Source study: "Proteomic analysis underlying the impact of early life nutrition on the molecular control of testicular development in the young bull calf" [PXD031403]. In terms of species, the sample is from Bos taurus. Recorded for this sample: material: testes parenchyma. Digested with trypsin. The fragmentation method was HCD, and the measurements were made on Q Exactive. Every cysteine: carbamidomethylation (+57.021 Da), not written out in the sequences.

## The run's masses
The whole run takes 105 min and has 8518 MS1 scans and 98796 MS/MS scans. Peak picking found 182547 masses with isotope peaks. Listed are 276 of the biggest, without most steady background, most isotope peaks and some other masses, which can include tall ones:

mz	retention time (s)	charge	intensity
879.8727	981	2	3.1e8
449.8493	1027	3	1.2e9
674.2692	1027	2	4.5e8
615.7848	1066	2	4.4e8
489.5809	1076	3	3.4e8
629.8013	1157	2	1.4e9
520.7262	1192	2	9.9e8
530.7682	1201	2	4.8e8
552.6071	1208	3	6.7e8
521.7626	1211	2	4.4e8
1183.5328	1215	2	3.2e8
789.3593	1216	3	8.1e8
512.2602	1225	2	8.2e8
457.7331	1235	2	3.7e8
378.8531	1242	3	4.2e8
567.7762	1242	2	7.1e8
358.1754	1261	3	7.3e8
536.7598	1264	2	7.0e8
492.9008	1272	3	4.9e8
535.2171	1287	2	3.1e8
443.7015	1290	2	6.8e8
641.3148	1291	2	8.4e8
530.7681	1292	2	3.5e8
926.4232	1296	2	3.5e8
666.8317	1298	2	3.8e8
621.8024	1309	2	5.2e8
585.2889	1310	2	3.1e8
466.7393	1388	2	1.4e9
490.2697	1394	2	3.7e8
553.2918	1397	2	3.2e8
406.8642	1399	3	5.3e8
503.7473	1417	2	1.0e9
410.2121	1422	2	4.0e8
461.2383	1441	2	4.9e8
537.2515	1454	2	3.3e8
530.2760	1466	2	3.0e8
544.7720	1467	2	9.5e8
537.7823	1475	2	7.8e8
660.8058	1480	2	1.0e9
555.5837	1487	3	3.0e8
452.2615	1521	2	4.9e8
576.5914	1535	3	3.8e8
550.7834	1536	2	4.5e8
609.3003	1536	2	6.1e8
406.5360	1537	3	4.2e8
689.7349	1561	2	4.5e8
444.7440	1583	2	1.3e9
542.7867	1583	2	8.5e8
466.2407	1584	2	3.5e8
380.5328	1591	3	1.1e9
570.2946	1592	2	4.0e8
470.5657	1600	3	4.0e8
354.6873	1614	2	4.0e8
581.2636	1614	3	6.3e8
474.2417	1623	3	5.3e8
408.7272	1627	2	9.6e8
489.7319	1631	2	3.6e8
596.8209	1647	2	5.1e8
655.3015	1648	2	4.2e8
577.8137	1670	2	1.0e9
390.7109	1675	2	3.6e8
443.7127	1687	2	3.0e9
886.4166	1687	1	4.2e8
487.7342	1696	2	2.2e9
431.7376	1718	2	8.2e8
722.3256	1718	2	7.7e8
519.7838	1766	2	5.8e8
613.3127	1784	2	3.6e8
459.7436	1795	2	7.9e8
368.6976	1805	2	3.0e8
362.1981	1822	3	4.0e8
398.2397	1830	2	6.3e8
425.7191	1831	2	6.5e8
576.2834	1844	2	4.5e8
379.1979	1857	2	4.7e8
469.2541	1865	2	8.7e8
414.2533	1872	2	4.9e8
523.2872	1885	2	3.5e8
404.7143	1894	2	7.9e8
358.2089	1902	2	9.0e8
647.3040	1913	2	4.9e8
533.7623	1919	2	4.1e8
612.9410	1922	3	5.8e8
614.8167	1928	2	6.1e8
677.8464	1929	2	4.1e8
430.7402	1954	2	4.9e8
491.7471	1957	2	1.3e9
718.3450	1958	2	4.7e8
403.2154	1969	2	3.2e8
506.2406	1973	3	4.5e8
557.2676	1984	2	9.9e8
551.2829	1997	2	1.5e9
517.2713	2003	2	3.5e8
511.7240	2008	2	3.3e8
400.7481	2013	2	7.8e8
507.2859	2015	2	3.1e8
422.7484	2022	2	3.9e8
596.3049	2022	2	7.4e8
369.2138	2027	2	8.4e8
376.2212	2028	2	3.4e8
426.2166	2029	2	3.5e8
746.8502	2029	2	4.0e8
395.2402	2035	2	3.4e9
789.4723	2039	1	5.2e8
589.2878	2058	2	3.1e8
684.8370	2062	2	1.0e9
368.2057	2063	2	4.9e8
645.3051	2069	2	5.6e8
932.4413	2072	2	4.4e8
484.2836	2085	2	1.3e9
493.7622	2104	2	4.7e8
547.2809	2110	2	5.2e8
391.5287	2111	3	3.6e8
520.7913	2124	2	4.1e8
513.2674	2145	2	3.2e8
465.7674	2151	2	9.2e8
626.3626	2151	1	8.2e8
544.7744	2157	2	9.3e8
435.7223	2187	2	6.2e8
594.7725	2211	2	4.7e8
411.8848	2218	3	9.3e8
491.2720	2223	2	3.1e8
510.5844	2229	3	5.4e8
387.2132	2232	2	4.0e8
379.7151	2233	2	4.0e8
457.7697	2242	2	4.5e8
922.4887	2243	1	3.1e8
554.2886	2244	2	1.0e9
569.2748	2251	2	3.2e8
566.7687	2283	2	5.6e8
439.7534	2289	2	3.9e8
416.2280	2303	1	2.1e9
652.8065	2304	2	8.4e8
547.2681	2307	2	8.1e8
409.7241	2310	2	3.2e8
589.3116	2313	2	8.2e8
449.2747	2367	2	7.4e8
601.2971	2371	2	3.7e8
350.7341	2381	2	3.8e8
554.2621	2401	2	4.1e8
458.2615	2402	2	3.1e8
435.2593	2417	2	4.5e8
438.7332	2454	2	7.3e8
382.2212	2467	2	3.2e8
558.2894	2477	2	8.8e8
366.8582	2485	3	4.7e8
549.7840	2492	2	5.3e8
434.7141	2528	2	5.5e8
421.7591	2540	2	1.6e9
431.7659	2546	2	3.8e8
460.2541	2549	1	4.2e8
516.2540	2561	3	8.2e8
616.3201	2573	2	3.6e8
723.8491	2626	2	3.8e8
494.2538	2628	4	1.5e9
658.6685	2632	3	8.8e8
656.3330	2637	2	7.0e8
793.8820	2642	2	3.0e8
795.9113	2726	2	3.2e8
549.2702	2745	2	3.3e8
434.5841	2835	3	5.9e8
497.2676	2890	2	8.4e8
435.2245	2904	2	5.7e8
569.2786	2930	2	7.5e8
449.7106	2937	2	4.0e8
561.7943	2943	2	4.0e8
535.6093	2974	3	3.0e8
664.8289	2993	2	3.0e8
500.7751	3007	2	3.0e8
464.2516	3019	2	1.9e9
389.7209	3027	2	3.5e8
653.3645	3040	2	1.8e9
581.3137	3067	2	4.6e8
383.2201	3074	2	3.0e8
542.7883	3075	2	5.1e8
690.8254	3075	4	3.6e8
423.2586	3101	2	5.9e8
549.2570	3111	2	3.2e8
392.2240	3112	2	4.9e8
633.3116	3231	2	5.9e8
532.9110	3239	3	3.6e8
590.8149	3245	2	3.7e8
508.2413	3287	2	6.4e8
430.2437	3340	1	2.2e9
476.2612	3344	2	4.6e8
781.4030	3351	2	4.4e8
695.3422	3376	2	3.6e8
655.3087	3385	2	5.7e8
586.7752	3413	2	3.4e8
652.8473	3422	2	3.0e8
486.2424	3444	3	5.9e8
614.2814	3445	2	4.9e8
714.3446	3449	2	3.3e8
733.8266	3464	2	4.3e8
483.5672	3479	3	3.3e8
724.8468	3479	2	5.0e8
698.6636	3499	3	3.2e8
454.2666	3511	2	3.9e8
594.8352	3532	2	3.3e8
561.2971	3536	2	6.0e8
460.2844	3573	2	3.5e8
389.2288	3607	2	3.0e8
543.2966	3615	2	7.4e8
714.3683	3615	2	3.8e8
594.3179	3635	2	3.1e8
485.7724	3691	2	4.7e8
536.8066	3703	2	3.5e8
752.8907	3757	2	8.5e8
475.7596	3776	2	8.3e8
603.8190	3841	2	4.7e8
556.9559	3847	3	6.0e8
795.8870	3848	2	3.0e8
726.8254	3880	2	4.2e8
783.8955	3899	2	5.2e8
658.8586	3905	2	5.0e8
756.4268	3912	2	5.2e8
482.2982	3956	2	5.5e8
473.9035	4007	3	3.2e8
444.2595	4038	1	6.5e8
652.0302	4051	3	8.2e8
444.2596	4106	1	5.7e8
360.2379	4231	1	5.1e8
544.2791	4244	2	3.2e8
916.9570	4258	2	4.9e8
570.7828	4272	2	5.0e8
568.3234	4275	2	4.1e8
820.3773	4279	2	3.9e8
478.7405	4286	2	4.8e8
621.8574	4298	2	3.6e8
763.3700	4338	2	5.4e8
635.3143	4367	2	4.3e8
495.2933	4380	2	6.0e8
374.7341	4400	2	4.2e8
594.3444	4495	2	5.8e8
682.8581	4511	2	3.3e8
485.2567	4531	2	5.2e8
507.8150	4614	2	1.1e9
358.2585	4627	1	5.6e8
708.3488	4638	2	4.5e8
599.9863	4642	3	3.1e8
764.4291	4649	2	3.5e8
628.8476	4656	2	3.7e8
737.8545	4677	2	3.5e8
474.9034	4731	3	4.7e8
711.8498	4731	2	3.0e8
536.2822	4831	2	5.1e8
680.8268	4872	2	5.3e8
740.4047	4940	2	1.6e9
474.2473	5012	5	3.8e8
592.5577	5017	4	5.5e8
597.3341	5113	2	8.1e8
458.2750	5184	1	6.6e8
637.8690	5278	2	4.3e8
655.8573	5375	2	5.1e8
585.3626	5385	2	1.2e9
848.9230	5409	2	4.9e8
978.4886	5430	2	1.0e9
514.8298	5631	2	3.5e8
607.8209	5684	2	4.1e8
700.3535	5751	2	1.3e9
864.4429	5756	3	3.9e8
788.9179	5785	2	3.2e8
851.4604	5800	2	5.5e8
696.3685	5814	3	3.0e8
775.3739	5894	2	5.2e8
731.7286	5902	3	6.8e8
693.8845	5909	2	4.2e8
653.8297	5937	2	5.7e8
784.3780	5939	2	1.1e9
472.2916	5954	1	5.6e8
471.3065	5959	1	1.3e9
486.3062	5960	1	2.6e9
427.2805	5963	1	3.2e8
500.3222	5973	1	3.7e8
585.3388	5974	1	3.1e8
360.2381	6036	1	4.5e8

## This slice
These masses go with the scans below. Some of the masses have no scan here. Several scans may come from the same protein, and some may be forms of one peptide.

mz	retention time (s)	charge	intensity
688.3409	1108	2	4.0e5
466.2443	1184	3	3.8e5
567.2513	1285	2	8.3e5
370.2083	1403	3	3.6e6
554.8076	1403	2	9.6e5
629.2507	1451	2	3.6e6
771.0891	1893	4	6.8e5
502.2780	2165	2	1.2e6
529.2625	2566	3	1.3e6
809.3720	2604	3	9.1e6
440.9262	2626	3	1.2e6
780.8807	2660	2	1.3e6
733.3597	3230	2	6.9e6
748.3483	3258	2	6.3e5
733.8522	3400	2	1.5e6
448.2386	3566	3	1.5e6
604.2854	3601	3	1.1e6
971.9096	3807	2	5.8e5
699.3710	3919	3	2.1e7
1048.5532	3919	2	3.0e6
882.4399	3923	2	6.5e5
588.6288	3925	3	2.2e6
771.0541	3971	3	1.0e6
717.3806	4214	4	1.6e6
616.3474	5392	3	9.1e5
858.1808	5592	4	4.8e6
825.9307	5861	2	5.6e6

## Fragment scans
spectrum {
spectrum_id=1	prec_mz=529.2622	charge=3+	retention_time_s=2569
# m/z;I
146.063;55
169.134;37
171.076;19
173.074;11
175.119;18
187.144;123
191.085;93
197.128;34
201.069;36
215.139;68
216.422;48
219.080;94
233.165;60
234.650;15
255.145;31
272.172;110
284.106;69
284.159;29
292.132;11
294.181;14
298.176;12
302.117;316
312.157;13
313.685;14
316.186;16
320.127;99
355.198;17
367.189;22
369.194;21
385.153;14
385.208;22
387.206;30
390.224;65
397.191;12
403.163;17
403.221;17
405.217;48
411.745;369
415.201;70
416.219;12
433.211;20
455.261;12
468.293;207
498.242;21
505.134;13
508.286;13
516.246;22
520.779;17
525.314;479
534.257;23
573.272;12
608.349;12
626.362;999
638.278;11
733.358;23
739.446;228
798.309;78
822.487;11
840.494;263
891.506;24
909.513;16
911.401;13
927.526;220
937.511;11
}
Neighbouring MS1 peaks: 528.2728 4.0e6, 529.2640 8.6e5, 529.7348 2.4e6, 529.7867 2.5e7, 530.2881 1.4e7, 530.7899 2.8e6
Peptide: none found

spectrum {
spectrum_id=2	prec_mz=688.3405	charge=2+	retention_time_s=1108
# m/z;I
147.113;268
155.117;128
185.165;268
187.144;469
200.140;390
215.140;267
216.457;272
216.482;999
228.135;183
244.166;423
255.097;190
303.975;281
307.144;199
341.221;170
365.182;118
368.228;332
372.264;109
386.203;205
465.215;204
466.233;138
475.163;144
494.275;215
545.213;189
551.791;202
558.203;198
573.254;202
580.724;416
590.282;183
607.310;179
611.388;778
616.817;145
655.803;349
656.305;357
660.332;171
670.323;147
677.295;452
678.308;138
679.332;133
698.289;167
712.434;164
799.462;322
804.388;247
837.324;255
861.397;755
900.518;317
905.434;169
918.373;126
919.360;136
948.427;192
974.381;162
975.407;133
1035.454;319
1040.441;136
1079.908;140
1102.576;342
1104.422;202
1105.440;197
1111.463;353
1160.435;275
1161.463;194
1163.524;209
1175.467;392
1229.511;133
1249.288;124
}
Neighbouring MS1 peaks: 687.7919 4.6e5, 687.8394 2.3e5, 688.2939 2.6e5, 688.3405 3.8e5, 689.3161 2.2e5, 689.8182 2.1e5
Peptide: IVQSSPSSPSSDGK
ID confidence: 0.90
Source protein: Oxysterol-binding protein (OSBP2, A0A3Q1MPZ5)
Interpreted peaks:
- y1, 147.113
- a2, 185.165
- b3, 341.221
- y6-NH3, 573.254
- y6, 590.282
- p-H2O 2+, 679.332
- y9, 861.397
- y10, 948.427
- y11, 1035.454
- y12, 1163.524

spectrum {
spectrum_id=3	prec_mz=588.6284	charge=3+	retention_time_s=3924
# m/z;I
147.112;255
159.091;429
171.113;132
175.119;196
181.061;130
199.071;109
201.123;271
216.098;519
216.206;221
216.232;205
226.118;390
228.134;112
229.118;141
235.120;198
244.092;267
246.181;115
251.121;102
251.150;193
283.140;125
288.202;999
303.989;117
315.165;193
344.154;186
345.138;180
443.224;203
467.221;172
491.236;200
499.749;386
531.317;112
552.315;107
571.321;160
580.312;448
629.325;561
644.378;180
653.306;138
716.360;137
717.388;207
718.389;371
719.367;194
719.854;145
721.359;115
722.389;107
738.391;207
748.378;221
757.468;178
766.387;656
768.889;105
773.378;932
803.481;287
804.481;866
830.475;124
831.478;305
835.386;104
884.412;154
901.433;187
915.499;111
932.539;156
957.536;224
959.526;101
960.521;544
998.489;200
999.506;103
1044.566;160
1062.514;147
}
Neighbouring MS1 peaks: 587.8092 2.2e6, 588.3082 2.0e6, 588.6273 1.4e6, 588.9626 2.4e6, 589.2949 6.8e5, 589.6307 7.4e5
Peptide: LHTDLWPQGSPEDIR
ID confidence: 0.99
Source protein: Microtubule associated protein 1A (MAP1A, A0A3Q1M9Z4)
Interpreted peaks:
- imm W, 159.091
- y1, 175.119
- b2, 251.150
- int(PQG), 283.140
- y2, 288.202
- y5 2+, 315.165
- b4, 467.221
- y9-NH3 2+, 491.236
- y9 2+, 499.749
- a5, 552.315
- b5, 580.312
- y5, 629.325
- y6, 716.360
- a6, 738.391
- b6-H2O, 748.378
- b6, 766.387
- y7, 773.378
- y8-NH3, 884.412
- y8, 901.433
- y9, 998.489
Likely interfering peptide: SQELWVDVAK, charge 2, m/z 587.81; its peaks: y1 147.112, b2 216.098, b3 345.138, y5 531.317, y6 717.388, y7 830.475

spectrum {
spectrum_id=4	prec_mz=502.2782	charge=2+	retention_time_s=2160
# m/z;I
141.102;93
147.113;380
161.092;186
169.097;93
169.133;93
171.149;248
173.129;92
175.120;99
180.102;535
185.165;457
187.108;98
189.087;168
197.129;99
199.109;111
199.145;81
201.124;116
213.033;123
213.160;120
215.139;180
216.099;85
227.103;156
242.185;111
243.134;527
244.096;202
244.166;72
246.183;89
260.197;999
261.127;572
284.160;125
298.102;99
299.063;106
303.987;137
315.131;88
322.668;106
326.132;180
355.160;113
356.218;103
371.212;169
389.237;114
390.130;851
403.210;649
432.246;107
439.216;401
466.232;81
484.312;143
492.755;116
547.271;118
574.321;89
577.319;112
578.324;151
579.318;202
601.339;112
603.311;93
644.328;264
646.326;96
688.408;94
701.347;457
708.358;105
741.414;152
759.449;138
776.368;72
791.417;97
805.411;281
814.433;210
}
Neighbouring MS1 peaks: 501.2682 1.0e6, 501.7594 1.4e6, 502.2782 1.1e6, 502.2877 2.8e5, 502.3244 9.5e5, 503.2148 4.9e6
Peptide: VVPEITAM[+15.9949]K
ID confidence: 0.99
Source protein: DNA topoisomerase 2 (TOP2B, A0AAA9T1Q6)
Interpreted peaks:
- y1, 147.113
- a2, 171.149
- b2, 199.145
- y7-CH4SO 2+, 371.212
- y7 2+, 403.210
- y4, 466.232
- y5, 579.318
- y6, 708.358
- y7-CH4SO, 741.414
- y7, 805.411

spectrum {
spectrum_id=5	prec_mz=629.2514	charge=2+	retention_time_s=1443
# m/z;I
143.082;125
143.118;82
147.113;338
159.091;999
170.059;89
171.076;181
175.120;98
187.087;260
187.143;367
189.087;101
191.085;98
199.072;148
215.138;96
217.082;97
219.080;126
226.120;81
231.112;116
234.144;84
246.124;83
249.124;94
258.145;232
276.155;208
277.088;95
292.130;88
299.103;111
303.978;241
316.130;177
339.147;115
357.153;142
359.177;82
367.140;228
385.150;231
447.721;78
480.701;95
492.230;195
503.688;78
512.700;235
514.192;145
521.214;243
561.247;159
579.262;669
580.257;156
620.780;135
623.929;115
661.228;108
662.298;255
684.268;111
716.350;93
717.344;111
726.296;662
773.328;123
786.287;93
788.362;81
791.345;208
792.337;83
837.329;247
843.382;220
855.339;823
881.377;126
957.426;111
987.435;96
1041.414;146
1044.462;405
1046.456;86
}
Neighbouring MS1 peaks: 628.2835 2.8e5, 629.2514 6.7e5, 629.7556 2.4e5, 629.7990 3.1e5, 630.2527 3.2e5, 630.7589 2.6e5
Peptide: ESWEM[+15.9949]SSEEK
ID confidence: 0.99
Source protein: Peptidyl-prolyl cis-trans isomerase FKBP4 (FKBP4, Q9TRY0)
Interpreted peaks:
- y1, 147.113
- imm W, 159.091
- a2, 189.087
- b2-H2O, 199.072
- b2, 217.082
- y2-H2O, 258.145
- y2, 276.155
- int(WE), 316.130
- b3-H2O, 385.150
- y4, 492.230
- y8-NH3 2+, 512.700
- b4-H2O, 514.192
- y8 2+, 521.214
- y5-H2O, 561.247
- y5, 579.262
- b5-H2O, 661.228
- y6-CH4SO, 662.298
- y6, 726.296
- y7-CH4SO, 791.345
- y7-H2O, 837.329
- y7, 855.339
- y8, 1041.414

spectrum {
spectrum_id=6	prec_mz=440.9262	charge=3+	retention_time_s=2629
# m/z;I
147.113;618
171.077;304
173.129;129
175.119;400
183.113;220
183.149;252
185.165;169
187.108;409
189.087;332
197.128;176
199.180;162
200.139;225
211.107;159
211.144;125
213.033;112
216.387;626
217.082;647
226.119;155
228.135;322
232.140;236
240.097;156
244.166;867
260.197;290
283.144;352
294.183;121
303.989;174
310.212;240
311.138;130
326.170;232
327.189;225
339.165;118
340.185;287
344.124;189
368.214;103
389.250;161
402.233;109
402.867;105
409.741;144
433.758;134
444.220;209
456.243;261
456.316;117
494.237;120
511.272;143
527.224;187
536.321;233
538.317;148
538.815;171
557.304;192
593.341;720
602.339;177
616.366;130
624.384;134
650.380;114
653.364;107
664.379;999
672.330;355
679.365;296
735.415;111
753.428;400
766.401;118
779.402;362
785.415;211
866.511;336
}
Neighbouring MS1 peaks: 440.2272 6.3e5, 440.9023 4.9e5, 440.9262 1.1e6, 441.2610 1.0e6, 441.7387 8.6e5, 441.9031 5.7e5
Peptide: VQQVIENHILK
ID confidence: 0.99
Source protein: Regulatory factor X associated ankyrin containing protein (RFXANK, E1B9I7)
Interpreted peaks:
- y1, 147.113
- a2, 200.139
- b2-NH3, 211.107
- b2, 228.135
- y2, 260.197
- b3-NH3, 339.165
- y6-H2O 2+, 368.214
- y7 2+, 433.758
- int(VIEN), 456.243
- int(IENH), 494.237
- y9-H2O 2+, 538.317
- y9-NH3 2+, 538.815
- y5, 624.384
- y6-H2O, 735.415
- y6, 753.428
- y7, 866.511
Likely interfering peptide: TDAGFTLR, charge 2, m/z 440.73; its peaks: y1 175.119, b2 217.082, y3 389.250, y4 536.321, y5 593.341, y6 664.379, y7 779.402

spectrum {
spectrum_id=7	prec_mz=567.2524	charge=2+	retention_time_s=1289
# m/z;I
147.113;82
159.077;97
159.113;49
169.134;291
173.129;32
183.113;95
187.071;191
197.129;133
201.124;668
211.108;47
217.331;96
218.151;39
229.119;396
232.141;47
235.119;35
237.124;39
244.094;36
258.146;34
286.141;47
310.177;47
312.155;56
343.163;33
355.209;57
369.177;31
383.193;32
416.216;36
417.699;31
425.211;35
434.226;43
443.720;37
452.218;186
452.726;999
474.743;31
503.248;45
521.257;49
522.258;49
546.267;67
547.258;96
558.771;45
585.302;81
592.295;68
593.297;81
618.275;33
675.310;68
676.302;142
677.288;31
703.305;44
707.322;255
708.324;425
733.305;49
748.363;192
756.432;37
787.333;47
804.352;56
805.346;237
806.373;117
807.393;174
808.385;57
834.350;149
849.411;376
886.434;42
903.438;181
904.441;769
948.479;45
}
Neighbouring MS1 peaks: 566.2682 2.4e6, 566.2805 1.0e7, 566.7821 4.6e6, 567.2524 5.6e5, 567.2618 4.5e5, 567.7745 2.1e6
Peptide: ADITDDSPDGK
ID confidence: 0.90
Source protein: Microtubule associated protein 1A (MAP1A, A0A3Q1M9Z4)
Interpreted peaks:
- y1, 147.113
- a2, 159.077
- b2, 187.071
- b4-H2O, 383.193
- y4, 416.216
- y5, 503.248
- y6, 618.275
- y7, 733.305
- y8, 834.350
Likely interfering peptide: DAVTYTEHAK, charge 2, m/z 567.77; its peaks: y2 218.151, b3 286.141, y3 355.209, y5 585.302, y6 748.363, y7 849.411, y8 948.479

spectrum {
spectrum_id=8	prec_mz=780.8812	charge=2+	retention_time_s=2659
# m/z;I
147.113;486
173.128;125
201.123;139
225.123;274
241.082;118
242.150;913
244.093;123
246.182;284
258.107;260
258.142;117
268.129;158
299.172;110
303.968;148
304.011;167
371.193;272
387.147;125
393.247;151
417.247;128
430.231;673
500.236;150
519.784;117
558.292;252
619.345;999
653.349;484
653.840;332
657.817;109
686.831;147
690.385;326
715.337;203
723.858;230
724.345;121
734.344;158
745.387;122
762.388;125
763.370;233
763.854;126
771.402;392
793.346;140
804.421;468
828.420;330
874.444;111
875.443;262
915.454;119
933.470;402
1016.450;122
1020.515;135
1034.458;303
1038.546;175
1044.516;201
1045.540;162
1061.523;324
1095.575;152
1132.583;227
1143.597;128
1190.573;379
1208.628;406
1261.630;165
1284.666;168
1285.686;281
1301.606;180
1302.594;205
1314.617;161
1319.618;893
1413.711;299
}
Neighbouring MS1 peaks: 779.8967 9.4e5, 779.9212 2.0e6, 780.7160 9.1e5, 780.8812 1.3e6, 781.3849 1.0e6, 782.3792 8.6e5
Peptide: LQEEQENAPEFVK
ID confidence: 0.99
Source protein: Family with sequence similarity 107 member B (FAM107B, A0AAA9SK75)
Interpreted peaks:
- y1, 147.113
- b2-NH3, 225.123
- b2, 242.150
- int(EN), 244.093
- y2, 246.182
- int(QE), 258.107
- b3, 371.193
- y3, 393.247
- b4, 500.236
- y5, 619.345
- y6, 690.385
- y12-H2O 2+, 715.337
- y12 2+, 724.345
- y7, 804.421
- y8-H2O, 915.454
- y8, 933.470
- y9, 1061.523
- y10, 1190.573
- y11-H2O, 1301.606
- y11-NH3, 1302.594
- y11, 1319.618

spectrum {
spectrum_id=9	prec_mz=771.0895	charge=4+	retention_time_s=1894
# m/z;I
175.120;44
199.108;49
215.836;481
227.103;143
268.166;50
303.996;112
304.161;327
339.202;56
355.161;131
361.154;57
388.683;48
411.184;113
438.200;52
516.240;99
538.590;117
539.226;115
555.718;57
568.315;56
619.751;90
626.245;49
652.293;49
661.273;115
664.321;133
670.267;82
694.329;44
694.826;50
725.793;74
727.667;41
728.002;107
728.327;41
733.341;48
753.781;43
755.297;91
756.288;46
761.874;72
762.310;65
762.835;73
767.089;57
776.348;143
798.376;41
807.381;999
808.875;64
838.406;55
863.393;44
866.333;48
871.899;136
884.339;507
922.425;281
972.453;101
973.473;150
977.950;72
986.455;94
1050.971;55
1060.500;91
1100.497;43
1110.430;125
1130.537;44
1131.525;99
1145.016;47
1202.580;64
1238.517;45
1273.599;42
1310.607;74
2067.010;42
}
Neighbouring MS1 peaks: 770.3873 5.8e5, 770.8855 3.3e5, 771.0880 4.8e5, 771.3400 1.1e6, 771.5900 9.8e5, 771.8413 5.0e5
Peptide: AGDSHASEEPEQTEPEQREPTPYPDER
ID confidence: 0.99
Source protein: Microtubule associated protein 1A (MAP1A, A0A3Q1M9Z4)
Interpreted peaks:
- y1, 175.120
- int(PT), 199.108
- int(EP), 227.103
- y2, 304.161
- int(PEQ), 355.161
- y6 2+, 388.683
- y4, 516.240
- y13 3+, 538.590
- b6, 539.226
- b11 2+, 555.718
- b12 2+, 619.751
- b7, 626.245
- b13-H2O 2+, 661.273
- b13 2+, 670.267
- y11 2+, 694.329
- y11 2+ iso1, 694.826
- b14-H2O 2+, 725.793
- y18 3+, 733.341
- b8, 755.297
- y6, 776.348
- y13-H2O 2+, 798.376
- y13 2+, 807.381
- y14-NH3 2+, 863.393
- b9-H2O, 866.333
- y14 2+, 871.899
- b9, 884.339
- y15 2+, 922.425
- y16-NH3 2+, 977.950
- y16 2+, 986.455
- y17 2+, 1050.971
- b11, 1110.430

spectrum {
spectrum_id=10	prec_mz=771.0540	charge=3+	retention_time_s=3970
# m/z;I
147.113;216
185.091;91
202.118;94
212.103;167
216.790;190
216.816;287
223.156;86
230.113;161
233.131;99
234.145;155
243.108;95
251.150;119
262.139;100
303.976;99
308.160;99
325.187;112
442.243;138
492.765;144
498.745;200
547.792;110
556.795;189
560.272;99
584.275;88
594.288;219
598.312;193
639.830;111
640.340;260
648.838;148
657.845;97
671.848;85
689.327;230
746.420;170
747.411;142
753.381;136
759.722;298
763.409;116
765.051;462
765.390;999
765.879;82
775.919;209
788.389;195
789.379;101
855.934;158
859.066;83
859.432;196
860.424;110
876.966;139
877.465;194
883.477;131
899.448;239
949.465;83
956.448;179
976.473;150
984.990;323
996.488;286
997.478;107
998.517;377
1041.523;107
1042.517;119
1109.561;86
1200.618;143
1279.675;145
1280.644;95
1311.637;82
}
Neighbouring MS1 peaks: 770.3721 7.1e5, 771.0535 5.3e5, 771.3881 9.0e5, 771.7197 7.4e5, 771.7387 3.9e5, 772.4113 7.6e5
Peptide: QTIGNSCGTIGLIHAVANNQDK
ID confidence: 0.99
Source protein: Ubiquitin carboxyl-terminal hydrolase isozyme L1 (UCHL1, P23356)
Interpreted peaks:
- y1, 147.113
- a2, 202.118
- b2-H2O, 212.103
- int(IH-CO), 223.156
- b2, 230.113
- int(NQ), 243.108
- int(IH), 251.150
- y2, 262.139
- b3-H2O, 325.187
- y9 2+, 498.745
- b6-NH3, 584.275
- y12 2+, 640.340
- y6, 689.327
- y14 2+, 747.411
- b15-H2O 2+, 753.381
- p-H2O 3+, 765.051
- p-H2O 3+ iso1, 765.390
- y15 2+, 775.919
- y7, 788.389
- y16 2+, 855.934
- y8, 859.432
- y17 2+, 899.448
- y19-NH3 2+, 976.473
- y19 2+, 984.990
- y9, 996.488
- y20 2+, 1041.523
- y10, 1109.561
- y12, 1279.675
Likely interfering peptide: IRLEAYHTQTTPLVEYYSK, charge 3, m/z 771.41; its peaks: y2 234.145, y4 560.272, b6 746.420, b7 883.477, y8 998.517, y10 1200.618

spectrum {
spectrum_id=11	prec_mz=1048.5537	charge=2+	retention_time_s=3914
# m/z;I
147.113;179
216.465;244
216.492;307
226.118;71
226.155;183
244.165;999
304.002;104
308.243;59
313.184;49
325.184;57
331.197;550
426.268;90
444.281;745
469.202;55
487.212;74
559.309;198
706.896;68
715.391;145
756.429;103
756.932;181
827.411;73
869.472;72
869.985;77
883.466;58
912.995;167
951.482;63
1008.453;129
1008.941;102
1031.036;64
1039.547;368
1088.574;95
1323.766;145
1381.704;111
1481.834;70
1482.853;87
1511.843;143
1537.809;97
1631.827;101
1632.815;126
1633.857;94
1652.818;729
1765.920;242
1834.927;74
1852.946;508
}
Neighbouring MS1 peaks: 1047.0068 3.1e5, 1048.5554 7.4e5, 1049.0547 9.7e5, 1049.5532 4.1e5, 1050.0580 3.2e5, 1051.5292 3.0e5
Peptide: AAESGAQSAPLRLEGVDISPK
ID confidence: 0.99
Source protein: Peptidyl-prolyl cis-trans isomerase FKBP4 (FKBP4, Q9TRY0)
Interpreted peaks:
- y1, 147.113
- y2-H2O, 226.155
- y2, 244.165
- y3-H2O, 313.184
- y3, 331.197
- y4-H2O, 426.268
- y4, 444.281
- b6-H2O, 469.202
- b6, 487.212
- y5, 559.309
- y7, 715.391
- y8-NH3, 827.411
- y17 2+, 869.472
- b18 2+, 883.466
- y18 2+, 912.995
- p-H2O 2+, 1039.547
- y12, 1323.766
- b14, 1381.704
- y14, 1481.834
- b16, 1537.809
- b17, 1652.818
- b18, 1765.920
- b19-H2O, 1834.927
- b19, 1852.946

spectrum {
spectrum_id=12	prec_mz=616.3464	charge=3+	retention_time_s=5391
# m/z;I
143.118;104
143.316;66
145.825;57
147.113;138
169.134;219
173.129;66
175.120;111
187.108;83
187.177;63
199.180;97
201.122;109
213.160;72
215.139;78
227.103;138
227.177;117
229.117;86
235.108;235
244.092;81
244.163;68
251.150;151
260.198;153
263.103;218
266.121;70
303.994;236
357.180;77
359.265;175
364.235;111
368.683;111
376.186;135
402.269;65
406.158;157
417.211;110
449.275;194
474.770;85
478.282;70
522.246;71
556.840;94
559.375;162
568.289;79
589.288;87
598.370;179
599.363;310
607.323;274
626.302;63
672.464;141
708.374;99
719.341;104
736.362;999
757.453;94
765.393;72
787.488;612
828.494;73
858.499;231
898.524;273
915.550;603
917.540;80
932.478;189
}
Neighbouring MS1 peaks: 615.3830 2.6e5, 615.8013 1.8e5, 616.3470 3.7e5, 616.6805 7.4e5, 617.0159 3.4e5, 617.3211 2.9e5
Peptide: LHLNEEPVQDLSIVLK
ID confidence: 0.99
Source protein: Pseudouridylate synthase RPUSD2 (RPUSD2, A0AAA9TNC5)
Interpreted peaks:
- y1, 147.113
- int(LS-CO), 173.129
- int(LS), 201.122
- int(IV), 213.160
- int(EP), 227.103
- int(DL), 229.117
- int(NE), 244.092
- b2, 251.150
- y2, 260.198
- y3, 359.265
- b3, 364.235
- b6 2+, 368.683
- b7 2+, 417.211
- y8-H2O 2+, 449.275
- b4, 478.282
- y5, 559.375
- b5, 607.323
- y6, 672.464
- b6-NH3, 719.341
- b6, 736.362
- y7, 787.488
- y8-NH3, 898.524
- y8, 915.550
- b8, 932.478

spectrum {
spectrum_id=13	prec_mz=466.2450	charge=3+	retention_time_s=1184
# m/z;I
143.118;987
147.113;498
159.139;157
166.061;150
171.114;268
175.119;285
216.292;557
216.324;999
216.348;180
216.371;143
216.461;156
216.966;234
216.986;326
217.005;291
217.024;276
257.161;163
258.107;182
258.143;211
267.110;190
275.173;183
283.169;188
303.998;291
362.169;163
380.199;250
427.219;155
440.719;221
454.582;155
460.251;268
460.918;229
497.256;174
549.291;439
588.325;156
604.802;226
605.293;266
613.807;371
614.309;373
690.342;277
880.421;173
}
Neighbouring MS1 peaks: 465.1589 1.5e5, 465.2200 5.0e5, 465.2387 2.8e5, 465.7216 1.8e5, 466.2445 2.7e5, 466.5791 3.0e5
Peptide: GLEHRDTALEQK
ID confidence: 0.99
Source protein: Microtubule associated protein 1A (MAP1A, A0A3Q1M9Z4)
Interpreted peaks:
- a2, 143.118
- y1, 147.113
- b2, 171.114
- y2-H2O, 257.161
- int(EQ), 258.107
- y2-NH3, 258.143
- int(EH), 267.110
- y2, 275.173
- b8 2+, 440.719
- b9 2+, 497.256
- y9 2+, 549.291
- y5, 588.325
- y10-H2O 2+, 604.802
- y10-NH3 2+, 605.293
- y10 2+, 613.807
- y10 2+ iso1, 614.309
- b6-H2O, 690.342
- b8, 880.421

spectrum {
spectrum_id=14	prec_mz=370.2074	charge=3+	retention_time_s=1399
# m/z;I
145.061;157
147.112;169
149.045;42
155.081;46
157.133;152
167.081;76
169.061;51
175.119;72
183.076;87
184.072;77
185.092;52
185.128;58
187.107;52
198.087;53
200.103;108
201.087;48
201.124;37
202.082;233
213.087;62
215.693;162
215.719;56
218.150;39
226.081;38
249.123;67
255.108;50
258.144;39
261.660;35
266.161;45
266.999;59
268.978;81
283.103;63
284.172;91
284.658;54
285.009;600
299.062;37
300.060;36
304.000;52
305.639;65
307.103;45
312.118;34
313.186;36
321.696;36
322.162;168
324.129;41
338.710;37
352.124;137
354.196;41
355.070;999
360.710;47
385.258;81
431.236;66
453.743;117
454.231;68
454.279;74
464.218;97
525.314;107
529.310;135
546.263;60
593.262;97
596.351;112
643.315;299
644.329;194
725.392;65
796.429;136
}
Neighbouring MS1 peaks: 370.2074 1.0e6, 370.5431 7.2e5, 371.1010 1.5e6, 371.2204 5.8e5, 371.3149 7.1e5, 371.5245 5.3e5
Peptide: LAQAEAAGLHK
ID confidence: 0.99
Source protein: DNA topoisomerase 2 (TOP2B, A0AAA9T1Q6)
Interpreted peaks:
- y1, 147.112
- a2, 157.133
- b2, 185.128
- y2-H2O, 266.161
- y2, 284.172
- b3, 313.186
- y7-H2O 2+, 354.196
- y9-H2O 2+, 453.743
- y9-NH3 2+, 454.231
- y4, 454.279
- y5, 525.314
- y6, 596.351
- y7, 725.392
- y8, 796.429

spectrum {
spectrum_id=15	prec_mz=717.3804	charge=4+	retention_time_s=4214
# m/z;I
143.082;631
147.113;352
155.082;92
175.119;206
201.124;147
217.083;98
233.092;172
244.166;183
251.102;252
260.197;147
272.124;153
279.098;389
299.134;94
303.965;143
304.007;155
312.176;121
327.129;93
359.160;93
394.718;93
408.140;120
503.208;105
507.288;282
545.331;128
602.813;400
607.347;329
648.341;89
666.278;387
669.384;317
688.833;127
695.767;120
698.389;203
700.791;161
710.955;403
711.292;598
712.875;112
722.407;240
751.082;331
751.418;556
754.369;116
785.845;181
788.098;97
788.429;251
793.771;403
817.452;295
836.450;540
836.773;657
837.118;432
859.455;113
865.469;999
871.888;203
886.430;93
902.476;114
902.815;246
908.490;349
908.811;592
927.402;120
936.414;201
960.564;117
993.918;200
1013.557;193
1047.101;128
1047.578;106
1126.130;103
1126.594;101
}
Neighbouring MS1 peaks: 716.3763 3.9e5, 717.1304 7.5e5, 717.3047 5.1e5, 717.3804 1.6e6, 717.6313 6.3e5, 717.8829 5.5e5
Peptide: AAESGAQSAPLRLEGVDISPKQDEGVLK selected as M+1
ID confidence: 0.90
Source protein: Peptidyl-prolyl cis-trans isomerase FKBP4 (FKBP4, Q9TRY0)
Interpreted peaks:
- b2, 143.082
- y1, 147.113
- y2, 260.197
- b3, 272.124
- b4, 359.160
- y7 2+, 394.718
- y9 2+, 507.288
- y5, 545.331
- y11 2+, 607.347
- y19 3+, 698.389
- p-NH3 4+, 712.875
- y21 3+, 751.082
- y21 3+ iso1, 751.418
- y7, 788.429
- y22 3+, 793.771
- y23 3+, 817.452
- y24 3+, 836.450
- y25 3+, 865.469
- y26 3+, 908.490
- y9, 1013.557
- y19 2+, 1047.101
- y21 2+, 1126.130

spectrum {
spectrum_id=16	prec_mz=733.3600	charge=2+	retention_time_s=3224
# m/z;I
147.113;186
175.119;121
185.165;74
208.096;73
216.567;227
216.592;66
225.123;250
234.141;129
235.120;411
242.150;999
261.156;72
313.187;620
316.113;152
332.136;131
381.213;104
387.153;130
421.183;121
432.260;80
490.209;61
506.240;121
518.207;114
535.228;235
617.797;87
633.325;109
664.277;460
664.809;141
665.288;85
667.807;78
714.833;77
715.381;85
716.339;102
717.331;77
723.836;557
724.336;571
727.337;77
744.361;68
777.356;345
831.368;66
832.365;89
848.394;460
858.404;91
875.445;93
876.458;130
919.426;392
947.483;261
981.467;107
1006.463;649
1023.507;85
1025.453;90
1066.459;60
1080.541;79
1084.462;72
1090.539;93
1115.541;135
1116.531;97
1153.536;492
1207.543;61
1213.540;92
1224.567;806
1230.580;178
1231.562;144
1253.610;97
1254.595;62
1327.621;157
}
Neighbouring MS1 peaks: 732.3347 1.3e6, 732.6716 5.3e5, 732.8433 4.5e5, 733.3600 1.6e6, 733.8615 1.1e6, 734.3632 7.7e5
Peptide: LQAFSAAIENCNK
ID confidence: 0.99
Source protein: Peptidyl-prolyl cis-trans isomerase FKBP4 (FKBP4, Q9TRY0)
Interpreted peaks:
- y1, 147.113
- b2-NH3, 225.123
- b2, 242.150
- y2, 261.156
- b3, 313.187
- y3, 421.183
- y4-NH3, 518.207
- y4, 535.228
- y5, 664.277
- y12-H2O 2+, 667.807
- y6, 777.356
- y7-NH3, 831.368
- y7, 848.394
- y8, 919.426
- y9, 1006.463
- y10, 1153.536
- y11-NH3, 1207.543
- y11, 1224.567
Likely interfering peptide: HPDASVNFSEFSK, charge 2, m/z 732.84; its peaks: b2 235.120, y3 381.213, y6 744.361, y7 858.404, b10 1084.462, y10 1115.541, y12 1327.621

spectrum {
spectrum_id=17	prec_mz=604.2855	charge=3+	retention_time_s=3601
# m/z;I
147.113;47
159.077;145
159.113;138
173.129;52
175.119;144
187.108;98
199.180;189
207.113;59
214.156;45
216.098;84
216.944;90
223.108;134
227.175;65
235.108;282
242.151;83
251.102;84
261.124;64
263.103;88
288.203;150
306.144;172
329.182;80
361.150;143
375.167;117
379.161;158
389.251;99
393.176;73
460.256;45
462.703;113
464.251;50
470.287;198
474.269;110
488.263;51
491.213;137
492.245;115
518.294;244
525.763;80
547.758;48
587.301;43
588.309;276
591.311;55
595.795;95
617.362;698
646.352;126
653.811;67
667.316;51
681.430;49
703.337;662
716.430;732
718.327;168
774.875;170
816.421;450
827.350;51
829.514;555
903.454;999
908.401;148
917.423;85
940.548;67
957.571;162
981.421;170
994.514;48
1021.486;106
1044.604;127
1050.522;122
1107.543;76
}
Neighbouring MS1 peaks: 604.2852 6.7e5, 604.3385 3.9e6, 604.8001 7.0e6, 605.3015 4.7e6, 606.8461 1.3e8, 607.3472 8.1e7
Peptide: DFLEQTRAEADTVCR
ID confidence: 0.90
Source protein: BoLa class II histocompatibility antigen, DQB*0101 beta chain (BoLA-DQB, Q9TVC8)
Interpreted peaks:
- y1, 175.119
- a2, 235.108
- b2, 263.103
- y11 2+, 653.811
- y12 2+, 718.327
- y13 2+, 774.875
Likely interfering peptide: YSQLVVETIR, charge 2, m/z 604.34; its peaks: b2 251.102, y2 288.203, b3 379.161, y3 389.251, b4 492.245, y4 518.294, b5 591.311, y5 617.362, y6 716.430, y7 829.514, y8 957.571, y9 1044.604

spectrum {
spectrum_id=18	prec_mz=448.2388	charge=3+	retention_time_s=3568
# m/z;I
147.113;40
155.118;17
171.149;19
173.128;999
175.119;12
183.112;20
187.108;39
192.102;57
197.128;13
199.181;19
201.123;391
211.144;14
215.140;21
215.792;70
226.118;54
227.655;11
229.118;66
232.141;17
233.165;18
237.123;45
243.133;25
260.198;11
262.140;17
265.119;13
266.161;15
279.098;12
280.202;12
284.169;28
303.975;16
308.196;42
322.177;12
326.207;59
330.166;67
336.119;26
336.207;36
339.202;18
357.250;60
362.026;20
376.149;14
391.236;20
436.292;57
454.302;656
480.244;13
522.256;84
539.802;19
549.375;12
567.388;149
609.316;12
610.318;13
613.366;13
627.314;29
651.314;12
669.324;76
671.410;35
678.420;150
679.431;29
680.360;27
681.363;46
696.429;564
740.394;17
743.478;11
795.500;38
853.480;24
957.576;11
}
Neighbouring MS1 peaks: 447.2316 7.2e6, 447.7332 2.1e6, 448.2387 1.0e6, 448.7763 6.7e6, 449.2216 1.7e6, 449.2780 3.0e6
Peptide: YTPQLIDLDHK
ID confidence: 0.90
Source protein: Intraflagellar transport protein 46 homolog (IFT46, Q1LZB4)
Interpreted peaks:
- y1, 147.113
- a2, 237.123
- b2, 265.119
- y2-H2O, 266.161
- y2, 284.169
- y9 2+, 539.802
- y5, 627.314
- y6, 740.394
- y7, 853.480
Likely interfering peptide: TVELPPLK, charge 2, m/z 448.78; its peaks: b2 201.123, y2 260.198, b3 330.166, y3 357.250, y4 454.302, y5 567.388, y6 696.429, y7 795.500

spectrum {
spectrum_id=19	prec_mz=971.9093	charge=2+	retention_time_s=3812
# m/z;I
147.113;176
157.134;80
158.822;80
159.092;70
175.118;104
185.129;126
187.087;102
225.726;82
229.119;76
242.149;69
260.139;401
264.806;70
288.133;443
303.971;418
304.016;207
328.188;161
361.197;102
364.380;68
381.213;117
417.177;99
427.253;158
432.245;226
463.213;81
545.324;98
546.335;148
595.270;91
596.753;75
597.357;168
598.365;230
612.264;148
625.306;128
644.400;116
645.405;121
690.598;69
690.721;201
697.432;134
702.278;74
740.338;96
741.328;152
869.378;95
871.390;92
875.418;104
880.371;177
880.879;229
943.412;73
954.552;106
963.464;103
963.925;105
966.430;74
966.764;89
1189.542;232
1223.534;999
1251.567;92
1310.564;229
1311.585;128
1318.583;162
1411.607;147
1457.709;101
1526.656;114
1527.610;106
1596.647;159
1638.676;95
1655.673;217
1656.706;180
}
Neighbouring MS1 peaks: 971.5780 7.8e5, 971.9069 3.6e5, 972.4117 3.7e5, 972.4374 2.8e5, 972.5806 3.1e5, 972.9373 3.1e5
Peptide: TWEDTSPEQEDTYWR
ID confidence: 0.99
Source protein: Microtubule associated protein 1A (MAP1A, A0A3Q1M9Z4)
Interpreted peaks:
- imm W, 159.092
- y1, 175.118
- a2, 260.139
- b2, 288.133
- y2, 361.197
- b3, 417.177
- y9 2+, 612.264
- y4, 625.306
- b6-H2O, 702.278
- y5, 740.338
- y6, 869.378
- y9, 1223.534
- y10, 1310.564
- y11, 1411.607
- y12, 1526.656
- y13, 1655.673

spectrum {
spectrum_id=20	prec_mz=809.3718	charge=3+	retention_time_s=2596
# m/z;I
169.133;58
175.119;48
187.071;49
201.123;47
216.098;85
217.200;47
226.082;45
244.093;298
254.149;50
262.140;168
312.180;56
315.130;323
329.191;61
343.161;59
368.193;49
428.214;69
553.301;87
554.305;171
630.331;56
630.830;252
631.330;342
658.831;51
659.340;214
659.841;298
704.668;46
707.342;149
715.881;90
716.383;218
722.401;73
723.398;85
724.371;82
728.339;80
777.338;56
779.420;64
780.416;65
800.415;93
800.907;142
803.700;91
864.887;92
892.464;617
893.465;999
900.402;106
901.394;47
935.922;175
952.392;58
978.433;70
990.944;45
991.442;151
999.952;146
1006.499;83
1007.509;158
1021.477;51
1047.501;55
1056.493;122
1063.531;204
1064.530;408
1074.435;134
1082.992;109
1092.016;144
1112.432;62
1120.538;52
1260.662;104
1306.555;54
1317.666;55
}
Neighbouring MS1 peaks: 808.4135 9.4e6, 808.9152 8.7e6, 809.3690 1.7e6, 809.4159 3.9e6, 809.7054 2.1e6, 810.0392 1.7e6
Peptide: NEAIQAAHDAVAQEGQ[+0.9840]CRVDDK
ID confidence: 0.35
Source protein: Ubiquitin carboxyl-terminal hydrolase isozyme L1 (UCHL1, P23356), if the peptide is right
Interpreted peaks:
- a2, 216.098
- b2-H2O, 226.082
- b2, 244.093
- y2, 262.140
- b3, 315.130
- b4, 428.214
- y19 3+, 704.668
- y20 3+, 728.339
- p-NH3 3+, 803.700
- y15 2+, 864.887
- y16 2+, 900.402
- y17 2+, 935.922
- y8, 978.433
- y18-H2O 2+, 990.944
- y18-NH3 2+, 991.442
- y18 2+, 999.952
- b10, 1021.477
- y19 2+, 1056.493
- b20 2+, 1082.992
- y20 2+, 1092.016
- b11, 1120.538

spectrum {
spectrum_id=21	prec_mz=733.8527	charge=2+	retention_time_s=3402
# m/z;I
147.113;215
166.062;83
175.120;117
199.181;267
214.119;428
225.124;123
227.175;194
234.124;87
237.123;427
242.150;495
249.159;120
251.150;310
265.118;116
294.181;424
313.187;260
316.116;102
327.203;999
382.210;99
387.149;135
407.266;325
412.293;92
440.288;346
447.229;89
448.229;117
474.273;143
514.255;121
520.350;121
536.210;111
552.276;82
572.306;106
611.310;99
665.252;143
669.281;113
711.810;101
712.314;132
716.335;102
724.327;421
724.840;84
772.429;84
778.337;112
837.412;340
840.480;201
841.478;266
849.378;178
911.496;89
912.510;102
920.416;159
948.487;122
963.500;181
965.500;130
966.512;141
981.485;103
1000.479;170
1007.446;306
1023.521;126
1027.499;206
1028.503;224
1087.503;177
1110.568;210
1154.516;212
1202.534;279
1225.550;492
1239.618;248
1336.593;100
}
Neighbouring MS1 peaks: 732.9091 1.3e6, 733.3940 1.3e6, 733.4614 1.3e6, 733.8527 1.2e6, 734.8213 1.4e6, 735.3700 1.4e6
Compared with scan 16, this peptide measures about 0.99 Da heavier. Shared peaks include scan 16's b2, b3 and y1. Moved by the same mass: that scan's y4 to 536.210, y5 to 665.252, y6 to 778.337, y7 to 849.378, y8 to 920.416.
Peptide: LQAFSAAIENCN[+0.9840]K
ID confidence: 0.70
Could also be: LQAFSAAIEN[+0.9840]CNK [0.25]
Positional isomers that this scan does not fully resolve.
Source protein: Peptidyl-prolyl cis-trans isomerase FKBP4 (FKBP4, Q9TRY0)
Interpreted peaks for the first candidate:
- y1, 147.113
- b2-NH3, 225.124
- b2, 242.150
- b3, 313.187
- y4, 536.210
- y5, 665.252
- p-H2O 2+, 724.840
- y6, 778.337
- y7, 849.378
- y8, 920.416
- y9, 1007.446
- b10-NH3, 1028.503
- y10, 1154.516
- y11, 1225.550
- y12-NH3, 1336.593

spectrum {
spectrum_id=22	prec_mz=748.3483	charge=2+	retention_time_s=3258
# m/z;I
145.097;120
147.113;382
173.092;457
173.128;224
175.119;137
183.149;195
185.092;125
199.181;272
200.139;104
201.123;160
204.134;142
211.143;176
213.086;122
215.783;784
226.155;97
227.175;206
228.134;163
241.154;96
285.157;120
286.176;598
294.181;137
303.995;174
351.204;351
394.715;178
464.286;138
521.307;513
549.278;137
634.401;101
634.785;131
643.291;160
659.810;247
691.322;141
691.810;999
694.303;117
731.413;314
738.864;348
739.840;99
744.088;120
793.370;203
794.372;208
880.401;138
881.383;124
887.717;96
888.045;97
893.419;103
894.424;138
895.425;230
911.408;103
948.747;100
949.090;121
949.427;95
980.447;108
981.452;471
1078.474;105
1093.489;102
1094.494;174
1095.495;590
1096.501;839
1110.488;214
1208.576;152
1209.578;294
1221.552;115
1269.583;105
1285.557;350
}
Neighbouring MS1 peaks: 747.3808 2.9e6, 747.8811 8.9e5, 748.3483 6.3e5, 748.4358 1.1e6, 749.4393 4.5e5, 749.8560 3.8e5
Peptide: SLGQETMAESTWR
ID confidence: 0.90
Source protein: Gametocyte-specific factor 1 (GTSF1, Q3SZU0)
Interpreted peaks:
- a2, 173.128
- y1, 175.119
- b2, 201.123
- y4, 549.278
- p-NH3 2+, 739.840
- y7, 880.401
- y8, 981.452
- y9, 1110.488

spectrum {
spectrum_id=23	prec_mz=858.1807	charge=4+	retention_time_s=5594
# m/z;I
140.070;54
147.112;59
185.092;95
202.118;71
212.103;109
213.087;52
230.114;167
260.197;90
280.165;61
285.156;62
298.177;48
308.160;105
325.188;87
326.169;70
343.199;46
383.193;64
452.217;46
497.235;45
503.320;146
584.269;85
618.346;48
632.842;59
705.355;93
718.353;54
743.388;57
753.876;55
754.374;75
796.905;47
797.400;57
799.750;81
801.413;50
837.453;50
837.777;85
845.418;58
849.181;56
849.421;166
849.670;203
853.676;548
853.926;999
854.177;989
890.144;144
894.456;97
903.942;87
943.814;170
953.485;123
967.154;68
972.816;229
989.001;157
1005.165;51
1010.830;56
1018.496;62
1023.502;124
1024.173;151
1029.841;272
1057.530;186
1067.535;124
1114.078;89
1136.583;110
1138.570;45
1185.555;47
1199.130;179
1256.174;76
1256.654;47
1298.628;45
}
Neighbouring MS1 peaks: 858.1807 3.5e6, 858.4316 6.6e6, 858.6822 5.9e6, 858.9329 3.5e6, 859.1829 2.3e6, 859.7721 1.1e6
Peptide: QTIGN[+0.9840]SCGTIGLIHAVANNQDKLEFEDGSVLK
ID confidence: 0.40
Could also be: QTIGNSCGTIGLIHAVANNQDKLEFEDGSVLK selected as M+1 [0.40]
The extra dalton could be deamidation or an isotope peak.
Source protein: Ubiquitin carboxyl-terminal hydrolase isozyme L1 (UCHL1, P23356), if the peptide is right
Interpreted peaks for the first candidate:
- y1, 147.112
- a2, 202.118
- b2-H2O, 212.103
- b2-NH3, 213.087
- b2, 230.114
- y2, 260.197
- int(VAN), 285.156
- b3-H2O, 325.188
- b3-NH3, 326.169
- b3, 343.199
- b4-NH3, 383.193
- b5-H2O, 497.235
- y5, 503.320
- b6-H2O, 584.269
- y6, 618.346
- y11 2+, 632.842
- y19 3+, 705.355
- b14-H2O 2+, 718.353
- b15-H2O 2+, 753.876
- b15-H2O 2+ iso1, 754.374
- y22 3+, 799.750
- y23 3+, 837.453
- p-H2O 4+, 853.676
- p-NH3 4+, 853.926
- p-NH3 4+ iso1, 854.177
- y25 3+, 890.144
- y8, 894.456
- y16 2+, 903.942
- y17 2+, 953.485
- y18 2+, 989.001
- y28 3+, 1010.830
- y9, 1023.502
- y29 3+, 1029.841
- y19 2+, 1057.530
- y30 3+, 1067.535
- y20 2+, 1114.078
- y10, 1136.583
- b22-H2O 2+, 1138.570
- b12-H2O, 1185.555
- y22 2+, 1199.130
- b13-H2O, 1298.628

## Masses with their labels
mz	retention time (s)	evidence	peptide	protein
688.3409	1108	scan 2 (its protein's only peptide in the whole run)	IVQSSPSSPSSDGK	OSBP2 (rests on one peptide)
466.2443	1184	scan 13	GLEHRDTALEQK	MAP1A
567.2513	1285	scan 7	ADITDDSPDGK	MAP1A
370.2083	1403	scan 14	LAQAEAAGLHK	TOP2B
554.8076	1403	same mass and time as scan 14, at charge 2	LAQAEAAGLHK	TOP2B
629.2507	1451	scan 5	ESWEM[+15.9949]SSEEK	FKBP4
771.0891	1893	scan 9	AGDSHASEEPEQTEPEQREPTPYPDER	MAP1A
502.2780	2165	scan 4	VVPEITAM[+15.9949]K	TOP2B
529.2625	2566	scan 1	not assigned	-
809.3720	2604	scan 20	NEAIQAAHDAVAQEGQ[+0.9840]CRVDDK (only a guess)	UCHL1, if the peptide is right
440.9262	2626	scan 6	VQQVIENHILK	RFXANK
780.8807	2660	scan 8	LQEEQENAPEFVK	FAM107B
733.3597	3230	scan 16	LQAFSAAIENCNK	FKBP4
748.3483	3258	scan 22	SLGQETMAESTWR	GTSF1
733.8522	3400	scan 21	LQAFSAAIENCN[+0.9840]K (site uncertain)	FKBP4
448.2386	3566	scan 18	YTPQLIDLDHK	IFT46
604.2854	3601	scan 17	DFLEQTRAEADTVCR	BoLA-DQB
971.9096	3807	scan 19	TWEDTSPEQEDTYWR	MAP1A
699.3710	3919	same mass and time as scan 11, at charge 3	AAESGAQSAPLRLEGVDISPK	FKBP4
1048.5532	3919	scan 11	AAESGAQSAPLRLEGVDISPK	FKBP4
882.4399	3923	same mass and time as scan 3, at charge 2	LHTDLWPQGSPEDIR	MAP1A
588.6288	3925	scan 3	LHTDLWPQGSPEDIR	MAP1A
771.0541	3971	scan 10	QTIGNSCGTIGLIHAVANNQDK	UCHL1
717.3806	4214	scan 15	AAESGAQSAPLRLEGVDISPKQDEGVLK selected as M+1	FKBP4
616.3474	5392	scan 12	LHLNEEPVQDLSIVLK	RPUSD2
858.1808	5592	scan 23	QTIGN[+0.9840]SCGTIGLIHAVANNQDKLEFEDGSVLK (only a guess)	UCHL1, if the peptide is right
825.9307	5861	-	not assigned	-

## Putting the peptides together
- Scans 3, 7, 9, 13 and 19: 5 peptides of Microtubule associated protein 1A (MAP1A, A0A3Q1M9Z4). These scans cover residues 1413-1427, 1509-1519, 1732-1743, 1993-2007 and 2258-2284 of its 3122 residues.
- Scans 4 and 14: 2 peptides of DNA topoisomerase 2 (TOP2B, A0AAA9T1Q6). These scans cover residues 992-1002 and 1236-1244 of its 1614 residues.
- Scans 5, 11, 15, 16 and 21: 4 peptides of Peptidyl-prolyl cis-trans isomerase FKBP4 (FKBP4, Q9TRY0). These scans cover residues 8-35, 257-266 and 332-344 of its 459 residues.